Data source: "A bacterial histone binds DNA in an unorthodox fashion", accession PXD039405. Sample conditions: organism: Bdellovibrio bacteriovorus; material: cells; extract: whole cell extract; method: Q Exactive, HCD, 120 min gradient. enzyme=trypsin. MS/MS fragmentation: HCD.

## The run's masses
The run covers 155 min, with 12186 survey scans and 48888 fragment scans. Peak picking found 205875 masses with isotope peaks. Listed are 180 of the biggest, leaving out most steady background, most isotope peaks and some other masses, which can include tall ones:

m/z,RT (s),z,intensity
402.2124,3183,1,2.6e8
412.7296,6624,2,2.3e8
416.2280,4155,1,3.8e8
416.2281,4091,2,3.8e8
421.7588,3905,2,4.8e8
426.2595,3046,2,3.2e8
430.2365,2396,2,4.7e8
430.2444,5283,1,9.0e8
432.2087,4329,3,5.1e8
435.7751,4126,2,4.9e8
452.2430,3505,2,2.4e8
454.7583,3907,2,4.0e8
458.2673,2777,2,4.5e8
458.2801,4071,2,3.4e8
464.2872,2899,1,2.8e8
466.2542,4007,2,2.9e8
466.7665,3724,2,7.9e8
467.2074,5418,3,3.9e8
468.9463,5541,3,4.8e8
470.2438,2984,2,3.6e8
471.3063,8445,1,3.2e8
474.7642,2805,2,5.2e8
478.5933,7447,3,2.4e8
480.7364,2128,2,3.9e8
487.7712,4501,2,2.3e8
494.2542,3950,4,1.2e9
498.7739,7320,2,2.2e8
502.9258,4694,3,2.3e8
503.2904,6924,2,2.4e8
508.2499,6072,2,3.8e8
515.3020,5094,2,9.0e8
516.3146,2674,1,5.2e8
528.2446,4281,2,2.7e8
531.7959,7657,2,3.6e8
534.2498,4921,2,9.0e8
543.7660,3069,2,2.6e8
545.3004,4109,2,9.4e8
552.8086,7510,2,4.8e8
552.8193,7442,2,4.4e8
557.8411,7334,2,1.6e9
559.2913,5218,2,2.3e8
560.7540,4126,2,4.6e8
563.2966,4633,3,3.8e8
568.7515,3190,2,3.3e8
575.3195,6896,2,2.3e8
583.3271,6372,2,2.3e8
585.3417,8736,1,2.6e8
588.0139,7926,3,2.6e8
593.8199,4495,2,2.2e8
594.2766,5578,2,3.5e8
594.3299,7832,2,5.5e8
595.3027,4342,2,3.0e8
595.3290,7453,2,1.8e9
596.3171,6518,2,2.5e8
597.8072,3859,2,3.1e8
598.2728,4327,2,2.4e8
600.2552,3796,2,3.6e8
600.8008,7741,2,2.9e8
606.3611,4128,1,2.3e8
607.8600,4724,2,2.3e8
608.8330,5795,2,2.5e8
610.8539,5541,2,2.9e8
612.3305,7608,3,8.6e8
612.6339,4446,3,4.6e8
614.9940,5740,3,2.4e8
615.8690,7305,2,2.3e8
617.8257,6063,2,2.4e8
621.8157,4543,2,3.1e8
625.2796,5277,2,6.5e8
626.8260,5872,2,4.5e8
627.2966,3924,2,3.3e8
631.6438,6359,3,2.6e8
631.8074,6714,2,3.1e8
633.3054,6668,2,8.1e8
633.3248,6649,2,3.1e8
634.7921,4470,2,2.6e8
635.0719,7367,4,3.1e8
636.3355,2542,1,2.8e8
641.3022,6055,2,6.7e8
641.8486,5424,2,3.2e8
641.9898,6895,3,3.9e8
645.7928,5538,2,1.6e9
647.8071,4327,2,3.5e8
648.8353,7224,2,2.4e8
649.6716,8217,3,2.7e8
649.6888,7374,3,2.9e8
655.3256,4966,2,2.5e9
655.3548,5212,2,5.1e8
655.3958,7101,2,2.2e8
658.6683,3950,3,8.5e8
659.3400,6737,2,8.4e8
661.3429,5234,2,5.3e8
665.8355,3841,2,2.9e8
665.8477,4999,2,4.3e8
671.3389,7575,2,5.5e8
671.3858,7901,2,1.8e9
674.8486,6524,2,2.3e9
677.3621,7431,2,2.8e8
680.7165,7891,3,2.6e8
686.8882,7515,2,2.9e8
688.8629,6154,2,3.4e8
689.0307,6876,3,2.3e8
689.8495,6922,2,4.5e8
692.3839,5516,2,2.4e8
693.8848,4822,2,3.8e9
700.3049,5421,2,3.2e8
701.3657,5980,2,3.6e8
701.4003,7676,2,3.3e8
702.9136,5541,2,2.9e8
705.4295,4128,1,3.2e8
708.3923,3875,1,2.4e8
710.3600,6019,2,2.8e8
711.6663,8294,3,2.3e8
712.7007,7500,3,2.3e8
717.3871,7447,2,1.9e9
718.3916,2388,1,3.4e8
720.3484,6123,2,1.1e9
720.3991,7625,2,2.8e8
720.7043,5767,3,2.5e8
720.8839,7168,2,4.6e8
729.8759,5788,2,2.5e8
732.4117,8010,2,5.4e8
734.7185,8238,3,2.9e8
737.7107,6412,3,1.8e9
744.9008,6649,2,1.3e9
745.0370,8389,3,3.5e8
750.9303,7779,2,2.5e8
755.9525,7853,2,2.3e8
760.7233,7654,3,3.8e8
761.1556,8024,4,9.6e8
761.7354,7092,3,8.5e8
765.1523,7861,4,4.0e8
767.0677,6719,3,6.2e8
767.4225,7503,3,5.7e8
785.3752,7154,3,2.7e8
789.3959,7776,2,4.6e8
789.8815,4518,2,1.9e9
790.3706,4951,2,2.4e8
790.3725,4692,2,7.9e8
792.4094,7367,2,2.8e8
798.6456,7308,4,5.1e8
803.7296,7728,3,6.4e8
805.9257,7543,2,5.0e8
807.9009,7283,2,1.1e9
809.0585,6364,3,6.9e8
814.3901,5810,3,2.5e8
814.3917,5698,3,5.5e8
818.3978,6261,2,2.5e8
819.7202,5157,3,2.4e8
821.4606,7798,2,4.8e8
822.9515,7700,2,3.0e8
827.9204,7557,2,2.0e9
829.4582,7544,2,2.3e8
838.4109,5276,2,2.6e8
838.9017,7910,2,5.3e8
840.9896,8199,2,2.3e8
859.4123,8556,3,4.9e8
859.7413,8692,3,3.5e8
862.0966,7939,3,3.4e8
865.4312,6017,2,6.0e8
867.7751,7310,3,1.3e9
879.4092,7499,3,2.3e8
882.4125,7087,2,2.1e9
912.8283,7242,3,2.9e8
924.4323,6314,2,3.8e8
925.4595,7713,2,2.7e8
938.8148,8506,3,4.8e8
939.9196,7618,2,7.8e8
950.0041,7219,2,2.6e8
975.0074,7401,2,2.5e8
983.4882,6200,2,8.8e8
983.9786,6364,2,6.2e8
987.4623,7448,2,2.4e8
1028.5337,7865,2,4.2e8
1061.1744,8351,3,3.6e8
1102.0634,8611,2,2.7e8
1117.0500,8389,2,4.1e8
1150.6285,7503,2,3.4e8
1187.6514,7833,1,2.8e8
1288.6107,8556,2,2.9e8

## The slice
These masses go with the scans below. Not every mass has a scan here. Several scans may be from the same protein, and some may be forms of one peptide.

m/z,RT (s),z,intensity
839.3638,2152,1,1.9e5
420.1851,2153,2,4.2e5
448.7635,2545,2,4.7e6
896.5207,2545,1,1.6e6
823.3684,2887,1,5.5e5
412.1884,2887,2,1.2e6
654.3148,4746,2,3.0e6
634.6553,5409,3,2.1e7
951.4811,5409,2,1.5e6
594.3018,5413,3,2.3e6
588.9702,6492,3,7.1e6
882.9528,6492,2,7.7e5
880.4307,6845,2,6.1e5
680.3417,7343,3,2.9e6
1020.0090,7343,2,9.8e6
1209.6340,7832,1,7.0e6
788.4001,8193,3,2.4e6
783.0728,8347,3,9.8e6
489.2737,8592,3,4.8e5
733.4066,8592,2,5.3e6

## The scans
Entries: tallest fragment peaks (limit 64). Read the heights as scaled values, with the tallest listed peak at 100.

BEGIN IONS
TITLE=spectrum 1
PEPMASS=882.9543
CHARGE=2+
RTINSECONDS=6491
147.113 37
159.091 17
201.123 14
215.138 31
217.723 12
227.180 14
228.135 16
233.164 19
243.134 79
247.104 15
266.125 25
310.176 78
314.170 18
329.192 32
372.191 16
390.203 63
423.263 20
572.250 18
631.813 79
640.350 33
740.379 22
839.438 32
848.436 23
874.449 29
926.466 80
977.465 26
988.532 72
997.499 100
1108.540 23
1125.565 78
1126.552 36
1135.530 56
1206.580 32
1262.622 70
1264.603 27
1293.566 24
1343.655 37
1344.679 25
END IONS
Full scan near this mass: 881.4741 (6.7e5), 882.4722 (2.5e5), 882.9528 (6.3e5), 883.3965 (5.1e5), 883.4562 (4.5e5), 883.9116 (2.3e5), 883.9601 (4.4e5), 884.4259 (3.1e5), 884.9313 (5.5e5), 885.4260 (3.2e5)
Putative peptide: ELFIHQASVMGEIYK
Confidence in the match: 55%
Other possibilities: ELFIHQAAVM(ox)GEIYK (confidence 40%)
Different peptides fit this precursor.
Protein: Ribonuclease PH (rph, Q6MJR9), if the peptide is right
Peaks accounted for (top candidate): 147.113 = y1, 215.138 = a2, 243.134 = b2, 266.125 = int. HQ, 310.176 = y2, 372.191 = b3-H2O, 390.203 = b3, 423.263 = y3, 631.813 = y11++, 640.350 = b5, 740.379 = y6, 839.438 = b7, 874.449 = precursor-NH3++, 926.466 = b8, 997.499 = y9, 1108.540 = y10-NH3, 1125.565 = y10, 1262.622 = y11

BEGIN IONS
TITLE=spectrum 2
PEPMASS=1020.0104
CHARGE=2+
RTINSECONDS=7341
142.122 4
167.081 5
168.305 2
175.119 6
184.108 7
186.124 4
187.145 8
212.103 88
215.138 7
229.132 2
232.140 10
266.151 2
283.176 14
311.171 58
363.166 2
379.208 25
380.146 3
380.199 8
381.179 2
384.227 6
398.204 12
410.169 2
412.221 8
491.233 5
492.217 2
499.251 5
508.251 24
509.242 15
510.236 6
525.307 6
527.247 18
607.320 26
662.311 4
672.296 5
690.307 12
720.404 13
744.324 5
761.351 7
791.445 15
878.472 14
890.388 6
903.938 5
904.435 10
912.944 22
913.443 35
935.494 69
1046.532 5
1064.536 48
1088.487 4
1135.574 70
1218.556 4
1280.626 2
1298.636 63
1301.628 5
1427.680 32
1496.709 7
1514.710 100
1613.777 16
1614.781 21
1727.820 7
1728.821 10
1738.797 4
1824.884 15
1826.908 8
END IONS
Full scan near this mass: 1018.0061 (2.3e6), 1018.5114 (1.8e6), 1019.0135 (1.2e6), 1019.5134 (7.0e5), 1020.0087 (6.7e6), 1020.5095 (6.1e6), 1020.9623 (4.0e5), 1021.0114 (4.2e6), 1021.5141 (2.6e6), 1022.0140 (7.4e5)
Putative peptide: ITPNVSEYAEGSAIVEFGR
Confidence in the match: 99%
Protein: Ribonuclease PH (rph, Q6MJR9)
Peaks accounted for: 175.119 = y1, 184.108 = int. PN-CO, 187.145 = a2, 212.103 = int. PN, 215.138 = b2, 232.140 = y2, 311.171 = int. PNV, 379.208 = y3, 380.146 = int. SEY, 398.204 = int. PNVS, 412.221 = int. TPNV, 508.251 = y4, 525.307 = b5, 527.247 = int. PNVSE, 607.320 = y5, 690.307 = int. PNVSEY, 720.404 = y6, 791.445 = y7, 878.472 = y8, 903.938 = y17-H2O++, 904.435 = b8, 912.944 = y17++, 913.443 = y17++ iso1, 935.494 = y9, 1046.532 = y10-H2O, 1064.536 = y10, 1135.574 = y11, 1280.626 = y12-H2O, 1298.636 = y12, 1427.680 = y13, 1496.709 = y14-H2O, 1514.710 = y14, 1613.777 = y15, 1614.781 = y15 iso1, 1727.820 = y16, 1728.821 = y16 iso1, 1824.884 = y17

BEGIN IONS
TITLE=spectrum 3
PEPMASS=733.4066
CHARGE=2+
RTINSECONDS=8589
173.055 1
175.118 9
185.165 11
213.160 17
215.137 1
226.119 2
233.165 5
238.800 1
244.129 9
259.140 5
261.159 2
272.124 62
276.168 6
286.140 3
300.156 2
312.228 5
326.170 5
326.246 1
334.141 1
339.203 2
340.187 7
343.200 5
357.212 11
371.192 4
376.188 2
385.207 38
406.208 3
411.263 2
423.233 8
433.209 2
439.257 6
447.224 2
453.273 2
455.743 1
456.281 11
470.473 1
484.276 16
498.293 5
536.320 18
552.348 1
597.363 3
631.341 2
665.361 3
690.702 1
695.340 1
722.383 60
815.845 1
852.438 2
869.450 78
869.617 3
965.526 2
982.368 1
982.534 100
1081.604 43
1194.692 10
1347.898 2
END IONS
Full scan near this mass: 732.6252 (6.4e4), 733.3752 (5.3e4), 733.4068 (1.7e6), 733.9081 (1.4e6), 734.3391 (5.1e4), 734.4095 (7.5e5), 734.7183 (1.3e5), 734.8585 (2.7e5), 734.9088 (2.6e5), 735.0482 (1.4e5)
Putative peptide: GDVLVLFGELFTR
Confidence in the match: 99%
Protein: Uncharacterized protein (Bd2386, Q6MKK2)
Peaks accounted for: 173.055 = b2, 175.118 = y1, 185.165 = int. VL-CO, 213.160 = int. VL, 233.165 = int. LF-CO, 244.129 = a3, 259.140 = y2-NH3, 261.159 = int. LF, 272.124 = b3, 276.168 = y2, 300.156 = int. GEL, 312.228 = int. VLV, 326.246 = int. LVL, 334.141 = int. FGE, 357.212 = a4, 385.207 = b4, 406.208 = y3-NH3, 423.233 = y3, 447.224 = int. LFGE, 456.281 = a5, 484.276 = b5, 536.320 = y4, 597.363 = b6, 665.361 = y5, 722.383 = y6, 869.450 = y7, 982.534 = y8, 1081.604 = y9, 1194.692 = y10

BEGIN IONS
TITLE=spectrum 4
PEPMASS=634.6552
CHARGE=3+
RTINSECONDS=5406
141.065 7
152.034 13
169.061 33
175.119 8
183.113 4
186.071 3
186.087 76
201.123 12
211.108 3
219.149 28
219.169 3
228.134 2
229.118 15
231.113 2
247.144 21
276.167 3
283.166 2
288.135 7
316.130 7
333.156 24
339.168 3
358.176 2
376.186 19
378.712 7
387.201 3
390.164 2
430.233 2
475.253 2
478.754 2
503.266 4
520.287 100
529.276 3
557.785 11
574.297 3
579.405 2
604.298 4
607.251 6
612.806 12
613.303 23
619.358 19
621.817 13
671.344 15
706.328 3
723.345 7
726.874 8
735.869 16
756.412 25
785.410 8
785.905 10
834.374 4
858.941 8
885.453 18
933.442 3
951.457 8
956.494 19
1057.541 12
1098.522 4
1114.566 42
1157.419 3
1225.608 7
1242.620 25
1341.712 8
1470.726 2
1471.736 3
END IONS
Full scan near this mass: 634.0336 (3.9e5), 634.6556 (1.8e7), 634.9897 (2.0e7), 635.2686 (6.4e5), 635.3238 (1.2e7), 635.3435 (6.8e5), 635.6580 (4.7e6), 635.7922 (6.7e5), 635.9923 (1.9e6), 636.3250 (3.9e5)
Putative peptide: GQFVEVQGTAEHVPFTR
Confidence in the match: 99%
Protein: Ribonuclease PH (rph, Q6MJR9)
Peaks accounted for: 169.061 = b2-NH3, 175.119 = y1, 186.087 = b2, 201.123 = int. VE-CO, 211.108 = int. VE-H2O, 219.149 = int. FV-CO, 228.134 = int. VQ, 229.118 = int. VE, 247.144 = int. FV, 276.167 = y2, 316.130 = b3-NH3, 333.156 = b3, 358.176 = int. FVE-H2O, 376.186 = int. FVE, 378.712 = y6++, 475.253 = int. FVEV, 478.754 = y8++, 503.266 = y4-NH3, 520.287 = y4, 529.276 = y9++, 557.785 = y10++, 612.806 = y11-H2O++, 613.303 = y11-NH3++, 619.358 = y5, 621.817 = y11++, 671.344 = y12++, 726.874 = y13-H2O++, 735.869 = y13++, 756.412 = y6, 785.410 = y14++, 785.905 = y14++ iso1, 858.941 = y15++, 885.453 = y7, 956.494 = y8, 1057.541 = y9, 1114.566 = y10, 1225.608 = y11-NH3, 1242.620 = y11, 1470.726 = y13, 1471.736 = y13 iso1

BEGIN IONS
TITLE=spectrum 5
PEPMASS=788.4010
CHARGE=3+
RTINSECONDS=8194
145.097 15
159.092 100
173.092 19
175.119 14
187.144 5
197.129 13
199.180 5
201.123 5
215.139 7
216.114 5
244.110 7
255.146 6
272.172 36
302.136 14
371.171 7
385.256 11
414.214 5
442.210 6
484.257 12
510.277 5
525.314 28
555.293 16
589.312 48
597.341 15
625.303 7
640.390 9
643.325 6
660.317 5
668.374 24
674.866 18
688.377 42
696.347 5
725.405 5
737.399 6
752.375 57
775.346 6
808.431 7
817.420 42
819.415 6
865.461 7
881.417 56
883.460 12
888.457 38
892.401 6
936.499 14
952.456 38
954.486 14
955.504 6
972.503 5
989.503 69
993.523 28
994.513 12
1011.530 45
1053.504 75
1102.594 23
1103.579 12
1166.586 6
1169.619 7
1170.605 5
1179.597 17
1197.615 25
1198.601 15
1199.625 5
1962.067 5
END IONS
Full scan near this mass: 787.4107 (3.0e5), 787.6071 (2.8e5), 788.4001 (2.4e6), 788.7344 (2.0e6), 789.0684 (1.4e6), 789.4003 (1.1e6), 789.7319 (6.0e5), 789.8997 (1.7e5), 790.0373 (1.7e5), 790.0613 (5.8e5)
Putative peptide: APSWLLGTGAGWITAEYGM(ox)LPR
Confidence in the match: 99%
Protein: Ribonuclease PH (rph, Q6MJR9)
Peaks accounted for: 145.097 = int. TA-CO, 159.092 = imm W, 173.092 = int. TA, 175.119 = y1, 187.144 = int. IT-CO, 197.129 = int. IT-H2O, 215.139 = int. IT, 216.114 = int. GW-CO, 244.110 = int. GW, 255.146 = y2-NH3, 272.172 = y2, 302.136 = int. TAE, 371.171 = int. PSW, 385.256 = y3, 414.214 = a4, 442.210 = b4, 484.257 = int. PSWL, 525.314 = y5-CH4SO, 555.293 = b5, 589.312 = y5, 597.341 = int. PSWLL, 668.374 = b6, 688.377 = y6-CH4SO, 696.347 = y12-H2O++, 725.405 = b7, 752.375 = y6, 808.431 = b8-H2O, 817.420 = y7-CH4SO, 865.461 = b9-H2O, 881.417 = y7, 883.460 = b9, 888.457 = y8-CH4SO, 936.499 = b10-H2O, 952.456 = y8, 989.503 = y9-CH4SO, 993.523 = b11-H2O, 1011.530 = b11, 1053.504 = y9, 1102.594 = y10-CH4SO, 1166.586 = y10, 1179.597 = b12-H2O, 1197.615 = b12

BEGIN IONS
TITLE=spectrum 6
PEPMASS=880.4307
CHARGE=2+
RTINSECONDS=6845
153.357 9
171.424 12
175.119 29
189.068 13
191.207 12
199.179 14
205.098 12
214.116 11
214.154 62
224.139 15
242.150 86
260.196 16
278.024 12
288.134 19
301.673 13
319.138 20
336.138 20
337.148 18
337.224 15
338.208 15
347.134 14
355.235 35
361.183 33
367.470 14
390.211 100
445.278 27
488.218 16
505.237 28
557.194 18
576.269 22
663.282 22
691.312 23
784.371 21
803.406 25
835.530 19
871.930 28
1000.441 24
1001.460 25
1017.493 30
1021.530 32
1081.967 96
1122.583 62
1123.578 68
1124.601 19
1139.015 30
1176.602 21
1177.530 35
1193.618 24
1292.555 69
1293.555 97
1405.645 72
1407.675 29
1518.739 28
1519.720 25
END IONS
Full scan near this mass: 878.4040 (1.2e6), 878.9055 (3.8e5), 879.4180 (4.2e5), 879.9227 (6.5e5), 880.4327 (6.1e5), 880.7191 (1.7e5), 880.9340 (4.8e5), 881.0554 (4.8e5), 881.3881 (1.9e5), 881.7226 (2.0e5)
Putative peptide: QIIIDC(cam)DVLNADGGTR
Confidence in the match: 90%
Protein: Ribonuclease PH (rph, Q6MJR9)
Peaks accounted for: 175.119 = y1, 214.154 = a2, 224.139 = b2-H2O, 242.150 = b2, 337.224 = b3-H2O, 338.208 = b3-NH3, 355.235 = b3, 390.211 = y4, 488.218 = y5-NH3, 505.237 = y5, 576.269 = y6, 803.406 = y8, 871.930 = precursor-NH3++, 1017.493 = y10, 1177.530 = y11, 1292.555 = y12, 1293.555 = y12 iso1, 1405.645 = y13, 1518.739 = y14

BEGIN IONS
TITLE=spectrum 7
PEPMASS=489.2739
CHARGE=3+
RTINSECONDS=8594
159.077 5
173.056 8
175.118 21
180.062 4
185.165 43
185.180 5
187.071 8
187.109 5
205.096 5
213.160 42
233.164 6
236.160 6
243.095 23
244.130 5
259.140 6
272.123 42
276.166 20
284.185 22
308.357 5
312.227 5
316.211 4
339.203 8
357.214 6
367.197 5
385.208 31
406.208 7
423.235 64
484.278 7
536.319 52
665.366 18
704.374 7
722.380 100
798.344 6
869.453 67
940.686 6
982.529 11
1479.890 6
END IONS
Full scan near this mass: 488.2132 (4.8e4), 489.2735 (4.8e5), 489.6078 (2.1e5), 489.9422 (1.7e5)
Same neutral mass as scan 3, in a different charge state and at about the same time. Recurring here: scan 3's y1, y2, y3, y4, y5, y6, y7 and y8.
Putative peptide: GDVLVLFGELFTR
Confidence in the match: 99%
Protein: Uncharacterized protein (Bd2386, Q6MKK2)
Peaks accounted for: 159.077 = int. GE-CO, 173.056 = b2, 175.118 = y1, 185.165 = int. VL-CO, 187.071 = int. GE, 205.096 = int. FG, 213.160 = int. VL, 244.130 = a3, 259.140 = y2-NH3, 272.123 = b3, 276.166 = y2, 312.227 = int. VLV, 357.214 = a4, 367.197 = b4-H2O, 385.208 = b4, 406.208 = y3-NH3, 423.235 = y3, 484.278 = b5, 536.319 = y4, 665.366 = y5, 704.374 = y6-H2O, 722.380 = y6, 869.453 = y7, 982.529 = y8

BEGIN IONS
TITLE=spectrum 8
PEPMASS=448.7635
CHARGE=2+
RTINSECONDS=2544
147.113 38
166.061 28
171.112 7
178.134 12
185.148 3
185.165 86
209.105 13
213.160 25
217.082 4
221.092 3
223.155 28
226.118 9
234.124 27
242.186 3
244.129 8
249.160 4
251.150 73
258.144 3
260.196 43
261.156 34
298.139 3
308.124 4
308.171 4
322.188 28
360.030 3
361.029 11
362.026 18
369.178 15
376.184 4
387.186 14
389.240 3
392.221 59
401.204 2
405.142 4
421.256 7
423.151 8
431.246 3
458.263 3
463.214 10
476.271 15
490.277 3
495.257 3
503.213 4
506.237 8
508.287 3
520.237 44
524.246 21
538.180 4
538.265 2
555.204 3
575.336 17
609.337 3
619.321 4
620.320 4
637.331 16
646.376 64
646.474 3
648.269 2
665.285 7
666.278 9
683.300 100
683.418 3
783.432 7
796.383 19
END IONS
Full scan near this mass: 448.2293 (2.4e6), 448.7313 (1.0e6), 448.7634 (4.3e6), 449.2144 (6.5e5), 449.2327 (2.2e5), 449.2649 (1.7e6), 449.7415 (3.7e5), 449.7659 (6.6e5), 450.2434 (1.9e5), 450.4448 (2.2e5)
Putative peptide: LHAVSEIK
Confidence in the match: 99%
Protein: Ribonuclease PH (rph, Q6MJR9)
Peaks accounted for: 147.113 = y1, 171.112 = int. AV, 209.105 = int. HA, 217.082 = int. SE, 223.155 = a2, 242.186 = y2-H2O, 251.150 = b2, 258.144 = int. AVS, 260.196 = y2, 308.171 = int. HAV, 322.188 = b3, 387.186 = int. AVSE, 389.240 = y3, 392.221 = y7++, 421.256 = b4, 458.263 = y4-H2O, 476.271 = y4, 490.277 = b5-H2O, 508.287 = b5, 575.336 = y5, 609.337 = a6, 619.321 = b6-H2O, 637.331 = b6, 646.376 = y6, 783.432 = y7
Likely also present: VLYGSDNK, 2+, precursor 448.23. Ions: 213.160 = b2, 261.156 = y2, 376.184 = y3, 463.214 = y4, 520.237 = y5, 683.300 = y6, 796.383 = y7

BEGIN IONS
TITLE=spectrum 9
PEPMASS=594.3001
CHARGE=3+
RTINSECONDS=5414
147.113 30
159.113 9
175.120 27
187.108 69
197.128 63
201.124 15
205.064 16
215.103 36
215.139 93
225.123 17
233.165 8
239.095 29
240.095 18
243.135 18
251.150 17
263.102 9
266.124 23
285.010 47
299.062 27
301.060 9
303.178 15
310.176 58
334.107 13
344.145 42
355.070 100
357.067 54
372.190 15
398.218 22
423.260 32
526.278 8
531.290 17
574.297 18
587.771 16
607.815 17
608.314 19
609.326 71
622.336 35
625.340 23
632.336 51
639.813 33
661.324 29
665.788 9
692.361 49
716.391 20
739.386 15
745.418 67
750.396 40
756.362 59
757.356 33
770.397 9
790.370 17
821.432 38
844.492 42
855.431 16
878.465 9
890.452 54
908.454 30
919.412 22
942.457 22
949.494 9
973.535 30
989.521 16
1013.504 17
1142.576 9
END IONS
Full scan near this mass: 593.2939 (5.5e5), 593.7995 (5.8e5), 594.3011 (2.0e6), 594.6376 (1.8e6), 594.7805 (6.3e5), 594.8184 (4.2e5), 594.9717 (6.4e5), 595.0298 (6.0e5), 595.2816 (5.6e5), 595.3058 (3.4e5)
Putative peptide: ELFIHQASVM(ox)GEIYK
Confidence in the match: 99%
Protein: Ribonuclease PH (rph, Q6MJR9)
Peaks accounted for: 147.113 = y1, 215.139 = a2, 225.123 = b2-H2O, 243.135 = b2, 310.176 = y2, 334.107 = int. M(ox)GE, 372.190 = b3-H2O, 398.218 = int. FIH, 423.260 = y3, 526.278 = int. FIHQ, 607.815 = y11-CH4SO++, 608.314 = y11-CH4SO++ iso1, 609.326 = y5, 622.336 = b5-H2O, 639.813 = y11++, 692.361 = y6-CH4SO, 750.396 = b6-H2O, 756.362 = y6, 821.432 = b7-H2O, 855.431 = y7, 878.465 = y8-CH4SO, 908.454 = b8-H2O, 942.457 = y8, 1013.504 = y9

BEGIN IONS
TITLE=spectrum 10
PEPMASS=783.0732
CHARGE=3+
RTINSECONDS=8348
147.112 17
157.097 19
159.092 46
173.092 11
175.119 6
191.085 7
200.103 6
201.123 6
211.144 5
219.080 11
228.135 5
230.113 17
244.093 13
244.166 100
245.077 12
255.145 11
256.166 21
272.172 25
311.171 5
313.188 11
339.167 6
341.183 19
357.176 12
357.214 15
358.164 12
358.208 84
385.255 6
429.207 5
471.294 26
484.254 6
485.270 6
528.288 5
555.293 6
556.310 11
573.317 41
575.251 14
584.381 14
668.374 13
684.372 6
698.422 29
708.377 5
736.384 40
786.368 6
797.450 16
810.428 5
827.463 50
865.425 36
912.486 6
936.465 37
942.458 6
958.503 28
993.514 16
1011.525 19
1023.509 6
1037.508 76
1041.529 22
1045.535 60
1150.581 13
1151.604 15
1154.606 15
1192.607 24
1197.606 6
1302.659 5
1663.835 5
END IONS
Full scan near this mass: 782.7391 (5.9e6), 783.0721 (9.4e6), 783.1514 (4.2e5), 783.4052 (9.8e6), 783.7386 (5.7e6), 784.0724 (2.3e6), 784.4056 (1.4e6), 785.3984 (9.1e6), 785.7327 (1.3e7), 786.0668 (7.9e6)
Relative to scan 5, this peptide measures about 15.98 Da lighter. Recurring here: that scan's b5, b6, b11, b12, y1, y2 and y3. Moved by the same mass: that scan's y5 to 573.317, y6 to 736.384, y7 to 865.425, y8 to 936.465, y9 to 1037.508.
Putative peptide: APSWLLGTGAGWITAEYGMLPR
Confidence in the match: 90%
Protein: Ribonuclease PH (rph, Q6MJR9)
Peaks accounted for: 159.092 = imm W, 175.119 = y1, 228.135 = a3, 230.113 = int. TGA, 255.145 = y2-NH3, 272.172 = y2, 385.255 = y3, 484.254 = int. PSWL, 555.293 = b5, 573.317 = y5, 668.374 = b6, 736.384 = y6, 865.425 = y7, 936.465 = y8, 993.514 = b11-H2O, 1011.525 = b11, 1037.508 = y9, 1150.581 = y10, 1197.606 = b12
Likely also present: GVVTQAQLDELFSMENLLNPK, 3+, precursor 782.74. Ions: 147.112 = y1, 157.097 = b2, 244.166 = y2, 256.166 = b3, 357.214 = b4, 358.208 = y3, 471.294 = y4, 485.270 = b5, 556.310 = b6, 584.381 = y5, 684.372 = b7, 698.422 = y6, 797.450 = b8, 827.463 = y7, 958.503 = y8, 1045.535 = y9, 1154.606 = b11, 1192.607 = y10

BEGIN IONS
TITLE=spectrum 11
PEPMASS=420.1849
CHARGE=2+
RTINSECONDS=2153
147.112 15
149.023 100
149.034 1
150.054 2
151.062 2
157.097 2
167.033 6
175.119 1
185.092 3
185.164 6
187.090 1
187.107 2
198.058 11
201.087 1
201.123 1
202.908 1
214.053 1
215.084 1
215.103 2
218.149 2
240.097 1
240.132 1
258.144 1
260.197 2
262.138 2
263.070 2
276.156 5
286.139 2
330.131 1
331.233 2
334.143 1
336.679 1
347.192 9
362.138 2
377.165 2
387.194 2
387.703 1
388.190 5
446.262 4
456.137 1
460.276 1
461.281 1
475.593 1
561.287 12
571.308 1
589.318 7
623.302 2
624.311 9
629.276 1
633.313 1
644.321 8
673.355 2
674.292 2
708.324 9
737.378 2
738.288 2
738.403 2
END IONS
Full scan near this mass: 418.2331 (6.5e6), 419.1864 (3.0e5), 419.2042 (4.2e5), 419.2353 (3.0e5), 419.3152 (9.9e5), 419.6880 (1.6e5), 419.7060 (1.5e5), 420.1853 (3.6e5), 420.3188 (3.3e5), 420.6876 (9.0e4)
Putative peptide: MM(ox)DVAEK
Confidence in the match: 95%
Protein: Ribonuclease PH (rph, Q6MJR9)
Peaks accounted for: 147.112 = y1, 215.084 = b2-CH4SO, 258.144 = y2-H2O, 276.156 = y2, 286.139 = int. DVA, 347.192 = y3, 362.138 = int. M(ox)DV, 446.262 = y4, 561.287 = y5, 644.321 = y6-CH4SO, 708.324 = y6

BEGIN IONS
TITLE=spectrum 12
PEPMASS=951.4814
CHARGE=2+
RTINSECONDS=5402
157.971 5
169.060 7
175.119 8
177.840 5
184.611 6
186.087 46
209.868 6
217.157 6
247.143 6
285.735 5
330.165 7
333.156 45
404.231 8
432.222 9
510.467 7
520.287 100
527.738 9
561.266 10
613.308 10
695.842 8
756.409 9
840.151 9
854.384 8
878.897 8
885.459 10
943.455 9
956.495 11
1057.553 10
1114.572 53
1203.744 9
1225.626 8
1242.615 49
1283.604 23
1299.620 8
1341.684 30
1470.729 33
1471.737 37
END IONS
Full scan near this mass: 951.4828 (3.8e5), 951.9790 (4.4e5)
The same neutral mass as scan 4, in a different charge state and at about the same time. Recurring here: scan 4's y4, y6, y7, y8, y9, y10, y11 and y13.
Putative peptide: GQFVEVQGTAEHVPFTR
Confidence in the match: 99%
Protein: Ribonuclease PH (rph, Q6MJR9)
Peaks accounted for: 169.060 = b2-NH3, 175.119 = y1, 186.087 = b2, 247.143 = int. FV, 333.156 = b3, 404.231 = a4, 432.222 = b4, 520.287 = y4, 561.266 = b5, 613.308 = y11-NH3++, 756.409 = y6, 885.459 = y7, 956.495 = y8, 1057.553 = y9, 1114.572 = y10, 1242.615 = y11, 1283.604 = b12, 1341.684 = y12, 1470.729 = y13, 1471.737 = y13 iso1

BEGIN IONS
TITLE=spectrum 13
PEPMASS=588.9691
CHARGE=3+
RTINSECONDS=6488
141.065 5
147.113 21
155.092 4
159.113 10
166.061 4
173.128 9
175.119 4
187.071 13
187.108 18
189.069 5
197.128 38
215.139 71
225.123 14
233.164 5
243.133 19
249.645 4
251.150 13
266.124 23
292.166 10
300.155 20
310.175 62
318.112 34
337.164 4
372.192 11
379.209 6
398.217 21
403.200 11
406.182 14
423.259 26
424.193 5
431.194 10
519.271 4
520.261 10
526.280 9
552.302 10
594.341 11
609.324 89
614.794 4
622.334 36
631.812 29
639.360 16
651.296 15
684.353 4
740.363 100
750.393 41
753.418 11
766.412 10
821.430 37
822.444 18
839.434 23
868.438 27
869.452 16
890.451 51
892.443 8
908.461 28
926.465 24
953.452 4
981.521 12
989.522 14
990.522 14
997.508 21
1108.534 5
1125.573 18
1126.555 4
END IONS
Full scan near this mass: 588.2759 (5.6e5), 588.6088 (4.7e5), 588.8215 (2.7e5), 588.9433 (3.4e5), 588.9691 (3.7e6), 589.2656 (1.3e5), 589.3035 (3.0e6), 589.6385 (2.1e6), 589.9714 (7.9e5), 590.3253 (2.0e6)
Compared with scan 9, the neutral mass is about 15.99 Da lighter. Shared peaks include that scan's b2, y1, y2, y3 and y5. Moved by the same mass, divided by the ion's charge: that scan's y6 to 740.363, y9 to 997.508, y11++ to 631.812.
Putative peptide: ELFIHQASVMGEIYK
Confidence in the match: 98%
Protein: Ribonuclease PH (rph, Q6MJR9)
Peaks accounted for: 147.113 = y1, 159.113 = int. SV-CO, 187.071 = int. GE, 187.108 = int. SV, 189.069 = int. MG, 215.139 = a2, 225.123 = b2-H2O, 243.133 = b2, 251.150 = int. IH, 266.124 = int. HQ, 292.166 = y2-H2O, 300.155 = int. GEI, 310.175 = y2, 318.112 = int. MGE, 337.164 = int. HQA, 372.192 = b3-H2O, 379.209 = int. IHQ, 398.217 = int. FIH, 423.259 = y3, 424.193 = int. HQAS, 431.194 = int. MGEI, 526.280 = int. FIHQ, 552.302 = y4, 609.324 = y5, 622.334 = b5-H2O, 631.812 = y11++, 740.363 = y6, 750.393 = b6-H2O, 821.430 = b7-H2O, 839.434 = b7, 908.461 = b8-H2O, 926.465 = b8, 997.508 = y9, 1108.534 = y10-NH3

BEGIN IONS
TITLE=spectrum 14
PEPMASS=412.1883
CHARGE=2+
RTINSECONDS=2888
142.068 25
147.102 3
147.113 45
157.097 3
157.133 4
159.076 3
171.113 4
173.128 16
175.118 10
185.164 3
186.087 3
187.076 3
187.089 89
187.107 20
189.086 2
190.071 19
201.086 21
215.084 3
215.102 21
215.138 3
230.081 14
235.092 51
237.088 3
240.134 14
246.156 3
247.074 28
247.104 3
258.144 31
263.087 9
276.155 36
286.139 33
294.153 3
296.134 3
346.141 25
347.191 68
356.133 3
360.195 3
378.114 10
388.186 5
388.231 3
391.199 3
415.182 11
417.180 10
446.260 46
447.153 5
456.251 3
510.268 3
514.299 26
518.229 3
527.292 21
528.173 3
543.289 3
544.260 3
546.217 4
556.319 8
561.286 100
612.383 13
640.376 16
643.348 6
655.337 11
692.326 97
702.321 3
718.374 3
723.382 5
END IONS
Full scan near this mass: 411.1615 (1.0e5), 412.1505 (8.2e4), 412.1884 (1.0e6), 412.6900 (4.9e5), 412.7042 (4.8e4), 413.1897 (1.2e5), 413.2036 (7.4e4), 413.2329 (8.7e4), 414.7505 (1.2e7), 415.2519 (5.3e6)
Relative to scan 11, this peptide measures about 15.99 Da lighter. Recurring here: that scan's y1, y2, y3, y4 and y5. Moved by the same mass: that scan's y6 to 692.326.
Putative peptide: MMDVAEK
Confidence in the match: 99%
Protein: Ribonuclease PH (rph, Q6MJR9)
Peaks accounted for: 147.113 = y1, 171.113 = int. VA, 187.107 = int. DV-CO, 201.086 = int. AE, 215.102 = int. DV, 235.092 = a2, 247.074 = int. MD, 258.144 = y2-H2O, 263.087 = b2, 276.155 = y2, 286.139 = int. DVA, 346.141 = int. MDV, 347.191 = y3, 378.114 = b3, 415.182 = int. DVAE, 417.180 = int. MDVA, 446.260 = y4, 544.260 = y5-NH3, 561.286 = y5, 692.326 = y6

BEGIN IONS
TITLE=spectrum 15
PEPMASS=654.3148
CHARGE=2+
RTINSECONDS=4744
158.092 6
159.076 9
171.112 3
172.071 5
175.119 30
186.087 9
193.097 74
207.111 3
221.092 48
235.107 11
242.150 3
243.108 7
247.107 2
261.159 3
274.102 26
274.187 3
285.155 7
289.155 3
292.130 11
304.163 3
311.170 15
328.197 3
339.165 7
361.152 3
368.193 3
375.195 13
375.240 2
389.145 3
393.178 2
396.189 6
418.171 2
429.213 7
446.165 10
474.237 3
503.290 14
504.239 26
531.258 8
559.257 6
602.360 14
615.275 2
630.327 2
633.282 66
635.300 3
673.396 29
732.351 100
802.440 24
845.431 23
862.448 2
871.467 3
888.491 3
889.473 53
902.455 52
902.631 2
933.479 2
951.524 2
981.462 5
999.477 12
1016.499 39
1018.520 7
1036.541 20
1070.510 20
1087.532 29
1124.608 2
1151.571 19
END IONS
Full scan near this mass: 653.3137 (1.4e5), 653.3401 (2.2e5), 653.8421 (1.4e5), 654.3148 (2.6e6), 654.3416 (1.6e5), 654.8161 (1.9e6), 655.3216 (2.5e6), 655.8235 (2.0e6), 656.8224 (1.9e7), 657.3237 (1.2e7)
Putative peptide: GYANGLVEEAER
Confidence in the match: 99%
Protein: Uncharacterized protein (Bd2386, Q6MKK2)
Peaks accounted for: 158.092 = y1-NH3, 171.112 = int. GL, 172.071 = int. NG, 175.119 = y1, 186.087 = int. AN, 193.097 = a2, 207.111 = int. YA-CO, 221.092 = b2, 235.107 = int. YA, 243.108 = int. ANG, 285.155 = int. NGL, 292.130 = b3, 304.163 = y2, 375.195 = y3, 389.145 = b4-NH3, 446.165 = b5-NH3, 504.239 = y4, 615.275 = y5-H2O, 633.282 = y5, 732.351 = y6, 845.431 = y7, 902.455 = y8, 999.477 = y9-NH3, 1016.499 = y9, 1070.510 = y10-NH3, 1087.532 = y10

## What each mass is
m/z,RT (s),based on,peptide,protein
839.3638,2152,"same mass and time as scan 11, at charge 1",MM(ox)DVAEK,rph
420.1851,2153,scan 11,MM(ox)DVAEK,rph
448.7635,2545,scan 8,LHAVSEIK,rph
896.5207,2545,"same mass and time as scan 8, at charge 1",LHAVSEIK,rph
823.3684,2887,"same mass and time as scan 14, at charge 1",MMDVAEK,rph
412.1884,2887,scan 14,MMDVAEK,rph
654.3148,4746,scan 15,GYANGLVEEAER,Uncharacterized protein (Q6MKK2)
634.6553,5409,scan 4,GQFVEVQGTAEHVPFTR,rph
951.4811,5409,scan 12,GQFVEVQGTAEHVPFTR,rph
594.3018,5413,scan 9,ELFIHQASVM(ox)GEIYK,rph
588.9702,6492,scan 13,ELFIHQASVMGEIYK,rph
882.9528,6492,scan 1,ELFIHQASVMGEIYK (uncertain),"rph, if the peptide is right"
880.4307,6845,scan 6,QIIIDC(cam)DVLNADGGTR,rph
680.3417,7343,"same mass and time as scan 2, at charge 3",ITPNVSEYAEGSAIVEFGR,rph
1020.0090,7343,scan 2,ITPNVSEYAEGSAIVEFGR,rph
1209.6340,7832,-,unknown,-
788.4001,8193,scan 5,APSWLLGTGAGWITAEYGM(ox)LPR,rph
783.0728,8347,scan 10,APSWLLGTGAGWITAEYGMLPR,rph
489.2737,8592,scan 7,GDVLVLFGELFTR,Uncharacterized protein (Q6MKK2)
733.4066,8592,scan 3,GDVLVLFGELFTR,Uncharacterized protein (Q6MKK2)

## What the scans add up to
- Scans 2, 4, 5, 6, 8, 9, 10, 11, 12, 13 and 14: 7 peptides of Ribonuclease PH (rph, Q6MJR9). These scans cover residues 16-34, 47-68, 109-124, 142-149, 193-209, 215-221 and 225-239 of its 243 residues. Scan 1 may belong here too.
- Scans 3, 7 and 15: 2 peptides of Uncharacterized protein (Bd2386, Q6MKK2). These scans cover residues 19-43 of its 430 residues.